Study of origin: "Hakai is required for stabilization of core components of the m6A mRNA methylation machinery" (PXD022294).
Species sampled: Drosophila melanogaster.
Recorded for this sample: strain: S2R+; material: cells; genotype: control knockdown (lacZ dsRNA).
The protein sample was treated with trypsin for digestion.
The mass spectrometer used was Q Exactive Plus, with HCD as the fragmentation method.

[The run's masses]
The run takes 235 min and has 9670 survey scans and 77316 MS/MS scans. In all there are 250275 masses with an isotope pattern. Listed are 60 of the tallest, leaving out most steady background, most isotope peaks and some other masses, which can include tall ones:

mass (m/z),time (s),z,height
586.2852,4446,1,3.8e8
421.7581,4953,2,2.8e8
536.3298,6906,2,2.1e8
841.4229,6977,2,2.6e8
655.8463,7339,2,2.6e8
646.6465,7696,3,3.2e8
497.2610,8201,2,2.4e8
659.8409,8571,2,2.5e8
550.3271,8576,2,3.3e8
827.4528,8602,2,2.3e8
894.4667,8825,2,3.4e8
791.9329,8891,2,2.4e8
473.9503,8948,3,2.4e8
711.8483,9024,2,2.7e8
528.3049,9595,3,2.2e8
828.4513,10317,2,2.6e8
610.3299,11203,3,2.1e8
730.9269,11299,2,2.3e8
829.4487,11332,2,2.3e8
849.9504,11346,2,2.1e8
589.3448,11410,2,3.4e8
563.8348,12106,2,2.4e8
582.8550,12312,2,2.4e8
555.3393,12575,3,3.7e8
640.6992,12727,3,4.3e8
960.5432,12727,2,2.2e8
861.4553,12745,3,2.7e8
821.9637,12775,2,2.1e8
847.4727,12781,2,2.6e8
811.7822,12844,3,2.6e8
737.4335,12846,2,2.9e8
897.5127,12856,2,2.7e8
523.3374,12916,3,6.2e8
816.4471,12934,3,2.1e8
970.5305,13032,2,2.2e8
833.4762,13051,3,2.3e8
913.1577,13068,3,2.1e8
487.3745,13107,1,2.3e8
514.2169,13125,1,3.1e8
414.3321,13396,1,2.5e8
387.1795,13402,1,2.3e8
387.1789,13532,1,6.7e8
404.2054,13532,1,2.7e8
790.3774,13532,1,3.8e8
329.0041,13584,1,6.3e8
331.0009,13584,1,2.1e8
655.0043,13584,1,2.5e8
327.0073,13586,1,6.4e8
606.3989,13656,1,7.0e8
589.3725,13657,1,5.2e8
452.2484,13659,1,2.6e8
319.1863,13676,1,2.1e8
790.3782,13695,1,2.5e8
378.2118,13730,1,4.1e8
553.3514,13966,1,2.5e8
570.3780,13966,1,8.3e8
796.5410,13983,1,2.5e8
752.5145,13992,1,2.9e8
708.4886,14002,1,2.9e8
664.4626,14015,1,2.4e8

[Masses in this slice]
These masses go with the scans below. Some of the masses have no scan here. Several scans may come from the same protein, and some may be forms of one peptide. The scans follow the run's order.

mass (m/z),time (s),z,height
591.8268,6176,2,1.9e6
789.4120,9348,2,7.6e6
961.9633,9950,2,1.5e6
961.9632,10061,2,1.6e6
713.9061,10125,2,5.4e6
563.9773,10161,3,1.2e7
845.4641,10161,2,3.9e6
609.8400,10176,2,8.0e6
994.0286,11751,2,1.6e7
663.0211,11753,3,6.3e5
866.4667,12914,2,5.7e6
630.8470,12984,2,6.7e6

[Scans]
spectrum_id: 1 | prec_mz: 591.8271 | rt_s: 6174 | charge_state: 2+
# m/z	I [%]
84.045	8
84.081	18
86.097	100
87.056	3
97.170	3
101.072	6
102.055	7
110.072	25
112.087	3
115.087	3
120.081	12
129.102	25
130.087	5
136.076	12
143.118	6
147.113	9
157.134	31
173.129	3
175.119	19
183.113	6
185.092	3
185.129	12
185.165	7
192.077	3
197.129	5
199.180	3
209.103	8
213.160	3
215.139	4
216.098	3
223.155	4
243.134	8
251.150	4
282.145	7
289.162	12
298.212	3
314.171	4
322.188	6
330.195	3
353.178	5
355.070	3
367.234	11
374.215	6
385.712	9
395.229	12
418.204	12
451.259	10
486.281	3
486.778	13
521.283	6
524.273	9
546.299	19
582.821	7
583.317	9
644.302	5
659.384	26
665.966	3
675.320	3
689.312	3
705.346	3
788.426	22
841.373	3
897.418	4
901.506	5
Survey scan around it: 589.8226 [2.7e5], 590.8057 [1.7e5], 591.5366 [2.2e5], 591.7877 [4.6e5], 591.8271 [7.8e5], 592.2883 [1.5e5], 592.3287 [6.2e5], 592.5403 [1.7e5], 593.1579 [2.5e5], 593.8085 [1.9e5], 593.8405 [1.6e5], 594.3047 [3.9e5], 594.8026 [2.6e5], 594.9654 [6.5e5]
What each peak is: nothing assigned
Rank 1: no confident match

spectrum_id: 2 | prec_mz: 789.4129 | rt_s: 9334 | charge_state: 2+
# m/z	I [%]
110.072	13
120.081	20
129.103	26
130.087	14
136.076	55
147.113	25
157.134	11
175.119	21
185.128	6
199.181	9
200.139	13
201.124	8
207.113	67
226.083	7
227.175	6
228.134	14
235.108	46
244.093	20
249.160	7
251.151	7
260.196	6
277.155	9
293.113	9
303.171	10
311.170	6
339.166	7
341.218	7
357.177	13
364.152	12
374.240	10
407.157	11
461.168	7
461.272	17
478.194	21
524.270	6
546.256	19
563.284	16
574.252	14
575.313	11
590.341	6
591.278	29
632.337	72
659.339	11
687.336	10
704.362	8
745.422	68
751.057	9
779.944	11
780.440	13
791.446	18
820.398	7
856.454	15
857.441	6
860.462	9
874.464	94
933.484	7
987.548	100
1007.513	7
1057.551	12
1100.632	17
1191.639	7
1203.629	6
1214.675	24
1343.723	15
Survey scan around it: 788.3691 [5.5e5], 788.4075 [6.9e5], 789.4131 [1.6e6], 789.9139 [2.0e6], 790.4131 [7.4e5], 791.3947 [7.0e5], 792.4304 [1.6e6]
What each peak is: 147.113 y1, 260.196 y2, 374.240 y3, 461.272 y4, 575.313 y5, 632.337 y6, 745.422 y7, 874.464 y8, 987.548 y9, 1100.632 y10, 1214.675 y11, 1343.723 y12, 235.108 b2, 364.152 b3, 478.194 b4, 591.278 b5, 704.362 b6, 129.103 y1-18, 130.087 y1-17, 856.454 y8-18, 857.441 y8-17, 461.168 b4-17, 574.252 b5-17, 687.336 b6-17, 207.113 a2, 563.284 a5, 199.181 int. LL-28, 200.139 int. NL-28, 226.083 int. EN-18, 227.175 int. LL, 228.134 int. NL, 244.093 int. EN, 293.113 int. YE, 339.166 int. ENL-18, 341.218 int. NLL, 357.177 int. ENL, 407.157 int. YEN, 136.076 imm Y
Rank 1: AYENLLELGNSNIK
Match confidence: very strong, 99%
Protein: GH16847p (Tbc1d8-9, Q9VP46)

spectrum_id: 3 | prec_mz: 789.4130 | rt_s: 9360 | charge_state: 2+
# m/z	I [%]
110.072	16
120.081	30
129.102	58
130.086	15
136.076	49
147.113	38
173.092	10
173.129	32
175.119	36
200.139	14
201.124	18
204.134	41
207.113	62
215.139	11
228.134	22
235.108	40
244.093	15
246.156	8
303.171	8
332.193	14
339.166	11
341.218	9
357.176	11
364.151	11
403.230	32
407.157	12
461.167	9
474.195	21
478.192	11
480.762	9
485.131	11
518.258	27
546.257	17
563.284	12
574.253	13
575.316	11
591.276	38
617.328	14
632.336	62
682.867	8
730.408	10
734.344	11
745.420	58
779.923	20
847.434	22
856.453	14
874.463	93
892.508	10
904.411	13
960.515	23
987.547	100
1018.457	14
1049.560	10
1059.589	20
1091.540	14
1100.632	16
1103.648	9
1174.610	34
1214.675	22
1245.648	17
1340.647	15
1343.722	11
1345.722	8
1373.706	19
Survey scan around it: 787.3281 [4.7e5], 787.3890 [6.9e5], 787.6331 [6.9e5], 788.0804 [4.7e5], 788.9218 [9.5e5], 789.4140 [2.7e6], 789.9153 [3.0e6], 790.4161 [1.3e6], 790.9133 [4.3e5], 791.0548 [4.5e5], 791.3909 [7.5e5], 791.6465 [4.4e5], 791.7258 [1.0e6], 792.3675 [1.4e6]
Same precursor as scan 2 and at about the same time. Shared peaks include scan 2's y5, y6, y7, y8, y9, y10, y11 and y12.
What each peak is: 147.113 y1, 575.316 y5, 632.336 y6, 745.420 y7, 874.463 y8, 987.547 y9, 1100.632 y10, 1214.675 y11, 1343.722 y12, 235.108 b2, 364.151 b3, 478.192 b4, 591.276 b5, 129.102 y1-18, 130.086 y1-17, 856.453 y8-18, 461.167 b4-17, 574.253 b5-17, 207.113 a2, 563.284 a5, 200.139 int. NL-28, 228.134 int. NL, 244.093 int. EN, 339.166 int. ENL-18, 341.218 int. NLL, 357.176 int. ENL, 407.157 int. YEN, 136.076 imm Y
Rank 1: AYENLLELGNSNIK
Match confidence: very strong, 99%
Protein: GH16847p (Tbc1d8-9, Q9VP46)

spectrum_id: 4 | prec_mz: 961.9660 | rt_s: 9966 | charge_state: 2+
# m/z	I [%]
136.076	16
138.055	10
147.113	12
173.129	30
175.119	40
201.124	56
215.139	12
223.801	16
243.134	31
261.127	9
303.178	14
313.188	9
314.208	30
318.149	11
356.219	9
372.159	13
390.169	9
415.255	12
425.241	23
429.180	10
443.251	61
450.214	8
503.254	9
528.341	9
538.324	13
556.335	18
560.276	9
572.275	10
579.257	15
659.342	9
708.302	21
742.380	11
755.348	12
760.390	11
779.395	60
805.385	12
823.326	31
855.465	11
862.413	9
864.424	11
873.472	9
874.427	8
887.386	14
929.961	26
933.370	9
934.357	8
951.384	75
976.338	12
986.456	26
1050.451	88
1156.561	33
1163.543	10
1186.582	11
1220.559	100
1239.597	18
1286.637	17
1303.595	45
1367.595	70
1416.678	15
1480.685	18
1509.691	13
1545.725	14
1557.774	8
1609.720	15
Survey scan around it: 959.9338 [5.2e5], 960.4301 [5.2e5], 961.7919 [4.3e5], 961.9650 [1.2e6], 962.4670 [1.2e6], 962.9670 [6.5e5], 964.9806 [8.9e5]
What each peak is: 175.119 y1, 303.178 y2, 450.214 y3, 579.257 y4, 708.302 y5, 823.326 y6, 951.384 y7, 1050.451 y8, 1163.543 y9, 1220.559 y10, 1367.595 y11, 1480.685 y12, 1609.720 y13, 201.124 b2, 314.208 b3, 443.251 b4, 556.335 b5, 760.390 b7, 873.472 b8, 887.386 y7-64, 933.370 y7-18, 934.357 y7-17, 986.456 y8-64, 1156.561 y10-64, 1303.595 y11-64, 1416.678 y12-64, 1545.725 y13-64, 425.241 b4-18, 538.324 b5-18, 742.380 b7-18, 855.465 b8-18, 173.129 a2, 415.255 a4, 528.341 a5, 929.961 prec-64^2, 215.139 int. IE-28, 243.134 int. IE, 261.127 int. IM[+15.9949], 318.149 int. IM[+15.9949]G, 356.219 int. IIE, 372.159 int. EIM[+15.9949]-18, 390.169 int. EIM[+15.9949], 503.254 int. IEIM[+15.9949]
Rank 1: SIIEIM[+15.9949]GLVQDEEM[+15.9949]QR
Match confidence: very strong, 99%
Protein: GH16847p (Tbc1d8-9, Q9VP46)

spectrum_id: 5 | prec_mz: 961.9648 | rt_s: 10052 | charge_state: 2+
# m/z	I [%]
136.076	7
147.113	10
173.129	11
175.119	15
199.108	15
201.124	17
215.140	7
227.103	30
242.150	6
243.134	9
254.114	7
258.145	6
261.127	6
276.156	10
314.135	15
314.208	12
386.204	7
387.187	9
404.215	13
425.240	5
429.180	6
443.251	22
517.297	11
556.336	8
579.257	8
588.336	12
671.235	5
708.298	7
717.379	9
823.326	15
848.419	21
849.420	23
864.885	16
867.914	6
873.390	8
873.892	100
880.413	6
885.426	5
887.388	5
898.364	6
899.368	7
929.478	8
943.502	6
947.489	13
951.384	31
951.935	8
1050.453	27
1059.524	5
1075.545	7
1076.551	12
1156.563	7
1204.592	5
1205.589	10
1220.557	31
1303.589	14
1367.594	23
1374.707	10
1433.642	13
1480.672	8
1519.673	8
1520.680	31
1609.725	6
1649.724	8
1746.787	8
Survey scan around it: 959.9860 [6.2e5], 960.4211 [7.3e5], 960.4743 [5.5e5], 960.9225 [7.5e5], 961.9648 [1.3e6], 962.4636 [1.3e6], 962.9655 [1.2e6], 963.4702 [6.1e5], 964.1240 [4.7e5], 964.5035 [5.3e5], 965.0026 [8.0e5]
The same precursor as scan 4. Shared peaks include that scan's y5, y6, y7, y8, y10, y11, y12 and y13.
What each peak is: 175.119 y1, 579.257 y4, 708.298 y5, 823.326 y6, 951.384 y7, 1050.453 y8, 1220.557 y10, 1367.594 y11, 1480.672 y12, 1609.725 y13, 201.124 b2, 314.208 b3, 443.251 b4, 556.336 b5, 887.388 y7-64, 1156.563 y10-64, 1303.589 y11-64, 425.240 b4-18, 173.129 a2
Rank 1: SIIEIM[+15.9949]GLVQDEEM[+15.9949]QR
Match confidence: very strong, 99%
Protein: GH16847p (Tbc1d8-9, Q9VP46)

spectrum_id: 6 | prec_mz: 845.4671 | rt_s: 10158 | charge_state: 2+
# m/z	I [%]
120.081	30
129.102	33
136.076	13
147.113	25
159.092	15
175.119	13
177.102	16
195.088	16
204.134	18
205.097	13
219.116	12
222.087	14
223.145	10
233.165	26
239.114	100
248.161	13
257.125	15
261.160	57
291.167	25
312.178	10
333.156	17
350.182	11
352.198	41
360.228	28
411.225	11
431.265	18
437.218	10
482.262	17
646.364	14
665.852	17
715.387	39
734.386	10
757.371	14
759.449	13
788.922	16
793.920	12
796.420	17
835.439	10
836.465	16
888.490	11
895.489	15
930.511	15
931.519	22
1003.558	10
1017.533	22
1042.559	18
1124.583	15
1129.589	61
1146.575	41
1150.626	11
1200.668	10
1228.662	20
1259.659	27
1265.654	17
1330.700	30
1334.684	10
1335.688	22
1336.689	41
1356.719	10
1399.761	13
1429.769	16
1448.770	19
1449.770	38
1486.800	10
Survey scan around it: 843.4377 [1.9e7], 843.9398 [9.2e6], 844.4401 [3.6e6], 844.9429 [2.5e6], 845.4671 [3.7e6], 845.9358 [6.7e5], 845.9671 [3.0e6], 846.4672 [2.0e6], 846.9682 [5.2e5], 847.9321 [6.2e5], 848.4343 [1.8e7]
What each peak is: 147.113 y1, 204.134 y2, 291.167 y3, 646.364 y6, 759.449 y7, 888.490 y8, 1017.533 y9, 1146.575 y10, 1259.659 y11, 1330.700 y12, 665.852 y12^2, 1429.769 y13, 715.387 y13^2, 788.922 y14^2, 261.160 b2, 360.228 b3, 431.265 b4, 1200.668 b10, 1399.761 b12, 1486.800 b13, 129.102 y1-18, 233.165 a2, 836.465 prec-18^2, 120.081 imm F
Rank 1: LFVALEEELRQASGK
Match confidence: strong, 90%
Protein: GH16847p (Tbc1d8-9, Q9VP46)
Probably mixed in: GFQQVSFVNSIATYK/2 at m/z 844.94, with 205.097 b2, 333.156 b3, 411.225 y3, 482.262 y4, 796.420 y7, 895.489 y8, 1042.559 y9, 1129.589 y10, 1228.662 y11, 1356.719 y12

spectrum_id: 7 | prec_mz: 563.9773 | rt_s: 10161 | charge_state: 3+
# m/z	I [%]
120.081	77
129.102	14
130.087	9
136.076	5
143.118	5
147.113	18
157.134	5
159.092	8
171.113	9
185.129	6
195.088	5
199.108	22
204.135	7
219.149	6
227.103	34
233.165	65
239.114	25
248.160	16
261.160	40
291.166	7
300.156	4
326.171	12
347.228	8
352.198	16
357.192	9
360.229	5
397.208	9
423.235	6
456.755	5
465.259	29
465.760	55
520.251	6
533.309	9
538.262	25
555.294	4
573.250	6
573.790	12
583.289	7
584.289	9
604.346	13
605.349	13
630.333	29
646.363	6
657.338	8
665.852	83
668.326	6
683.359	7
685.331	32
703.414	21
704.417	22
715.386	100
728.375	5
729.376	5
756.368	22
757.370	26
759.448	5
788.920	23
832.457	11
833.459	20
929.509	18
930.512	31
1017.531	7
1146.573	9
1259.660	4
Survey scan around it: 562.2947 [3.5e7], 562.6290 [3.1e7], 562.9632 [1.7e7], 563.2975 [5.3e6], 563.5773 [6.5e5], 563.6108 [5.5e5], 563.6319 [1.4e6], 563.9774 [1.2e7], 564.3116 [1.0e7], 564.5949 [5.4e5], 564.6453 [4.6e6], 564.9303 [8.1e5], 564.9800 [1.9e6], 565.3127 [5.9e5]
The same neutral mass as scan 6, in a different charge state and at about the same time. Recurring here: scan 6's y6, y7, y9, y10, y11, y12^2, y13^2 and y14^2.
What each peak is: 147.113 y1, 204.135 y2, 291.166 y3, 646.363 y6, 759.448 y7, 1017.531 y9, 1146.573 y10, 573.790 y10^2, 1259.660 y11, 630.333 y11^2, 665.852 y12^2, 715.386 y13^2, 788.920 y14^2, 261.160 b2, 360.229 b3, 129.102 y1-18, 130.087 y1-17, 657.338 y12-17^2, 233.165 a2, 143.118 int. VA-28, 157.134 int. AL-28, 171.113 int. VA, 185.129 int. AL, 120.081 imm F
Rank 1: LFVALEEELRQASGK
Match confidence: very strong, 99%
Protein: GH16847p (Tbc1d8-9, Q9VP46)

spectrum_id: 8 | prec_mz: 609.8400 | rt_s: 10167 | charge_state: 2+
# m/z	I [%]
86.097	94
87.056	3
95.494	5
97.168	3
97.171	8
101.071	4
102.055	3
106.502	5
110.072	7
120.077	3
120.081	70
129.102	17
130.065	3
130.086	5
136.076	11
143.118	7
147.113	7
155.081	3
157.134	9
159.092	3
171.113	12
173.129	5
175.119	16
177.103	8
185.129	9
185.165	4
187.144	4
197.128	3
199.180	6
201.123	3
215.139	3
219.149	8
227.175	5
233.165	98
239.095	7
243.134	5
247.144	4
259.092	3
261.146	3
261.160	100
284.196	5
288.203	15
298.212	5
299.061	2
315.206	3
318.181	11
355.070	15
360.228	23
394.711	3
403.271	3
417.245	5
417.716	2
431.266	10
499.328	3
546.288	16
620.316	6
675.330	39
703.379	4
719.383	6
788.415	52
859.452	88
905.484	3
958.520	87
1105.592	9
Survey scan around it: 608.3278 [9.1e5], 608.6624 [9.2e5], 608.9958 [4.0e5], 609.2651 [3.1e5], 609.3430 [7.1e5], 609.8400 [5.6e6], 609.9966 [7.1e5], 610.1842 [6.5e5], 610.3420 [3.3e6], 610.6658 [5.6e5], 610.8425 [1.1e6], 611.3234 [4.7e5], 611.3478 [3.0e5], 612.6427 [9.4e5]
Compared with scan 7, the neutral mass is about 471.24 Da lighter. The peaks in common include scan 7's b2 and b3. Moved by the same mass: scan 7's y6 to 175.119 (y1 here), y7 to 288.203 (y2 here), y9 to 546.288 (y4 here), y10 to 675.330 (y5 here), y11 to 788.415 (y6 here).
What each peak is: 175.119 y1, 288.203 y2, 417.245 y3, 546.288 y4, 675.330 y5, 788.415 y6, 394.711 y6^2, 859.452 y7, 958.520 y8, 1105.592 y9, 261.160 b2, 360.228 b3, 431.266 b4, 233.165 a2, 403.271 a4, 143.118 int. VA-28, 157.134 int. AL-28, 171.113 int. VA, 185.129 int. AL, 215.139 int. LE-28, 219.149 int. FV-28, 243.134 int. LE, 247.144 int. FV, 259.092 int. EE, 284.196 int. VAL, 318.181 int. FVA, 86.097 imm L/I, 102.055 imm E, 120.081 imm F
Rank 1: LFVALEEELR
Match confidence: very strong, 99%
Protein: GH16847p (Tbc1d8-9, Q9VP46)

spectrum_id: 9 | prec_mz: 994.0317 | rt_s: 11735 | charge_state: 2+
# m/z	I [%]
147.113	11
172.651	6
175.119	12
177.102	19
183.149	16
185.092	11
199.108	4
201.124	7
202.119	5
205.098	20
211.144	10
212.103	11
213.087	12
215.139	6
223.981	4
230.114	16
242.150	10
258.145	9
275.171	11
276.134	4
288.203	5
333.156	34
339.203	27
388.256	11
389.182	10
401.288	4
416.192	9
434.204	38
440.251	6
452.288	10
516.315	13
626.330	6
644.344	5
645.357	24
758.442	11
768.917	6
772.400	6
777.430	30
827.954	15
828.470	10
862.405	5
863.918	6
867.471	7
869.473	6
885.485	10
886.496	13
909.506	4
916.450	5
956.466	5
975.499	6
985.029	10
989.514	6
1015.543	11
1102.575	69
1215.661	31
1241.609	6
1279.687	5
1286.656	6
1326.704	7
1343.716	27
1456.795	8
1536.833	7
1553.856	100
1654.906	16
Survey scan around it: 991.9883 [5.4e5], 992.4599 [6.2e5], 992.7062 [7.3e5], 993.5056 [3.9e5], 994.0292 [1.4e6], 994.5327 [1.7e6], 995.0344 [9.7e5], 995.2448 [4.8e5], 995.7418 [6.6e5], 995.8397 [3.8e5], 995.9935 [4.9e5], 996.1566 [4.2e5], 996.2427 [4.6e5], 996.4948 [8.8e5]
What each peak is: 147.113 y1, 275.171 y2, 388.256 y3, 516.315 y4, 645.357 y5, 758.442 y6, 886.496 y7, 1015.543 y8, 1102.575 y9, 1215.661 y10, 1343.716 y11, 1456.795 y12, 1553.856 y13, 777.430 y13^2, 1654.906 y14, 827.954 y14^2, 205.098 b2, 333.156 b3, 434.204 b4, 644.344 b6, 772.400 b7, 885.485 b8, 258.145 y2-17, 869.473 y7-17, 1536.833 y13-17, 768.917 y13-17^2, 416.192 b4-18, 626.330 b6-18, 867.471 b8-18, 177.102 a2, 985.029 prec-18^2, 183.149 int. PI-28, 199.108 int. TP, 201.124 int. IS, 202.119 int. QT-28, 211.144 int. PI, 212.103 int. QT-18, 230.114 int. QT, 242.150 int. IQ, 276.134 int. FQ, 339.203 int. PIQ, 440.251 int. QTPI, 452.288 int. PIQI
Rank 1: GFQTPIQISEQIEQLQK
Match confidence: very strong, 99%
Protein: GH16847p (Tbc1d8-9, Q9VP46)

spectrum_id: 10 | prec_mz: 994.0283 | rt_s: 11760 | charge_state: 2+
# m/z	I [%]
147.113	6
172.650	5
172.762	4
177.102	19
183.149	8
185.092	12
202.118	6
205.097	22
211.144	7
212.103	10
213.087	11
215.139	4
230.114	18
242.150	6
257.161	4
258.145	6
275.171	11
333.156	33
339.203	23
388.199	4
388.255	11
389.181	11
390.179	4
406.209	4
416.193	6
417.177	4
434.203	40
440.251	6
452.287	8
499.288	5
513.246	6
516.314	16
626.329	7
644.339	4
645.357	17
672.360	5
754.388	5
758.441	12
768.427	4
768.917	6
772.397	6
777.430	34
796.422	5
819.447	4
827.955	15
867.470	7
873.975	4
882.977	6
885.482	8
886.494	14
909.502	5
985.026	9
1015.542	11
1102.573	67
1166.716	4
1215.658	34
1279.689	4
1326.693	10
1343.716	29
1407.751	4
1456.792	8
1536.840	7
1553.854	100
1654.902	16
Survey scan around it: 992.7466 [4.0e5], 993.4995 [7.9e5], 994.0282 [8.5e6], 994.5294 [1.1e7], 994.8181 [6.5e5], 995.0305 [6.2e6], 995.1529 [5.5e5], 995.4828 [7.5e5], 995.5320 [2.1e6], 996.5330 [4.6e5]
The same precursor as scan 9 and at about the same time. Shared peaks include scan 9's y9, y10, y11, y12, y13, y13^2, y14 and y14^2.
What each peak is: 147.113 y1, 275.171 y2, 388.255 y3, 516.314 y4, 645.357 y5, 758.441 y6, 886.494 y7, 1015.542 y8, 1102.573 y9, 1215.658 y10, 1343.716 y11, 672.360 y11^2, 1456.792 y12, 1553.854 y13, 777.430 y13^2, 1654.902 y14, 827.955 y14^2, 205.097 b2, 333.156 b3, 434.203 b4, 644.339 b6, 772.397 b7, 885.482 b8, 257.161 y2-18, 258.145 y2-17, 499.288 y4-17, 1326.693 y11-17, 768.427 y13-18^2, 768.917 y13-17^2, 819.447 y14-17^2, 882.977 y15-18^2, 416.193 b4-18, 417.177 b4-17, 513.246 b5-18, 626.329 b6-18, 754.388 b7-18, 867.470 b8-18, 177.102 a2, 406.209 a4, 985.026 prec-18^2, 183.149 int. PI-28, 202.118 int. QT-28, 211.144 int. PI, 212.103 int. QT-18, 230.114 int. QT, 242.150 int. IQ, 339.203 int. PIQ, 440.251 int. QTPI, 452.287 int. PIQI
Rank 1: GFQTPIQISEQIEQLQK
Match confidence: very strong, 99%
Protein: GH16847p (Tbc1d8-9, Q9VP46)

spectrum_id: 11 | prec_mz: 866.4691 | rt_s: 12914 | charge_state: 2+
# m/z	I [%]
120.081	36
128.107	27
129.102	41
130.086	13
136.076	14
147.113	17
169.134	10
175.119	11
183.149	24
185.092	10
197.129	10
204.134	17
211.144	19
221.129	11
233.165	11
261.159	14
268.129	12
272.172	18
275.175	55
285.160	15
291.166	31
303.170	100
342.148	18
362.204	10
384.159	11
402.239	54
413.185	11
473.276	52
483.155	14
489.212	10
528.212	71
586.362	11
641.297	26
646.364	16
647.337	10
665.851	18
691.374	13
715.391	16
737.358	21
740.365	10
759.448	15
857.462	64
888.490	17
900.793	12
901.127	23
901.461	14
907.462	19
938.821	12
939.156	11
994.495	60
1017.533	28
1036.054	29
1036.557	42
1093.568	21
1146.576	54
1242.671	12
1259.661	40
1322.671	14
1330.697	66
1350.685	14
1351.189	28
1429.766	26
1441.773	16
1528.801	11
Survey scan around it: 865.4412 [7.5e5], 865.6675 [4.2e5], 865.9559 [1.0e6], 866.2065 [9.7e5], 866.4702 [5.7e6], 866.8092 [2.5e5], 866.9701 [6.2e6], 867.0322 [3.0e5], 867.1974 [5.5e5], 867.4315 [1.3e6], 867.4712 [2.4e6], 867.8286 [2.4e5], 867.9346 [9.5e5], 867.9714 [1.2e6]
Compared with scan 6, the neutral mass is about 42.00 Da heavier. The peaks in common include that scan's y7, y8, y9, y10, y11, y12, y12^2 and y13. Moved by the same mass: scan 6's b2 to 303.170, b3 to 402.239, b4 to 473.276, b10 to 1242.671, b12 to 1441.773.
What each peak is: 147.113 y1, 204.134 y2, 291.166 y3, 362.204 y4, 646.364 y6, 759.448 y7, 888.490 y8, 1017.533 y9, 1146.576 y10, 1259.661 y11, 1330.697 y12, 665.851 y12^2, 1429.766 y13, 303.170 b2, 402.239 b3, 473.276 b4, 586.362 b5, 1242.671 b10, 1441.773 b12, 1528.801 b13, 129.102 y1-18, 130.086 y1-17, 285.160 b2-18, 128.107 a1, 275.175 a2, 857.462 prec-18^2, 120.081 imm F
Rank 1: [+42.0106]-LFVALEEELRQASGK
Match confidence: strong, 85%
Protein: GH16847p (Tbc1d8-9, Q9VP46)

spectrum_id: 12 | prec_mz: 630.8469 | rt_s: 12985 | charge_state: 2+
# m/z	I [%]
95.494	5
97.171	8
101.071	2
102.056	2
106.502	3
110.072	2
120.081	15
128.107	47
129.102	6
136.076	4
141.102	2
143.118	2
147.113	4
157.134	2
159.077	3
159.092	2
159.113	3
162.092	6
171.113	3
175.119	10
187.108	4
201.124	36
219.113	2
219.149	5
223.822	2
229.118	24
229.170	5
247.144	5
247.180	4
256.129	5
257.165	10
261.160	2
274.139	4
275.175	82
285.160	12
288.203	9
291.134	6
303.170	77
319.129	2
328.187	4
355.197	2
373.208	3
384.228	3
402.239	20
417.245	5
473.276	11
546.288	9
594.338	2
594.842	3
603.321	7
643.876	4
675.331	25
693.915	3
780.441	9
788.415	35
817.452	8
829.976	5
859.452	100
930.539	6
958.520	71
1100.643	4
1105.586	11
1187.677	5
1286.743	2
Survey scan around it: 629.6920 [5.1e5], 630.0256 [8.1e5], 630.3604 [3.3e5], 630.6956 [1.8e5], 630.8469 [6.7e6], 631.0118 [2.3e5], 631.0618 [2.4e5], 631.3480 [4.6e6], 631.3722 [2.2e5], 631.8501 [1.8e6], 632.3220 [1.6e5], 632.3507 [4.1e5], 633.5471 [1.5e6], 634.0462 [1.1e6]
Relative to scan 8, this peptide measures about 42.01 Da heavier. Recurring here: that scan's y2, y3, y4, y5, y6, y7, y8 and y9. Shifted by that mass: scan 8's b2 to 303.170, b3 to 402.239, b4 to 473.276.
What each peak is: 175.119 y1, 288.203 y2, 417.245 y3, 546.288 y4, 675.331 y5, 788.415 y6, 859.452 y7, 958.520 y8, 1105.586 y9, 303.170 b2, 402.239 b3, 473.276 b4, 285.160 b2-18, 384.228 b3-18, 128.107 a1, 275.175 a2, 143.118 int. VA-28, 171.113 int. VA, 219.149 int. FV-28, 247.144 int. FV, 102.056 imm E, 120.081 imm F
Rank 1: [+42.0106]-LFVALEEELR
Match confidence: moderate, 75%
Protein: GH16847p (Tbc1d8-9, Q9VP46), if the peptide is right

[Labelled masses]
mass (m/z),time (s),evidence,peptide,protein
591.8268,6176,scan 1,not assigned,-
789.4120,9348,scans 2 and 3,AYENLLELGNSNIK,Tbc1d8-9
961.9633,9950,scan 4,SIIEIM[+15.9949]GLVQDEEM[+15.9949]QR,Tbc1d8-9
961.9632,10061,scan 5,SIIEIM[+15.9949]GLVQDEEM[+15.9949]QR,Tbc1d8-9
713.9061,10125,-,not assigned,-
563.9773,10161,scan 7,LFVALEEELRQASGK,Tbc1d8-9
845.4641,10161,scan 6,LFVALEEELRQASGK,Tbc1d8-9
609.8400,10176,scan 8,LFVALEEELR,Tbc1d8-9
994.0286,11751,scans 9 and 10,GFQTPIQISEQIEQLQK,Tbc1d8-9
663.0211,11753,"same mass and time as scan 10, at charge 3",GFQTPIQISEQIEQLQK,Tbc1d8-9
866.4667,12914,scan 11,[+42.0106]-LFVALEEELRQASGK,Tbc1d8-9
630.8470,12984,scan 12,[+42.0106]-LFVALEEELR (uncertain),"Tbc1d8-9, if the peptide is right"

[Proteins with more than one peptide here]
- Scans 2, 3, 4, 5, 6, 7, 8, 9, 10 and 11: 5 peptides of GH16847p (Tbc1d8-9, Q9VP46). These scans cover residues 1144-1173, 1211-1225 and 1265-1281 of its 1291 residues. Scan 12 may belong here too.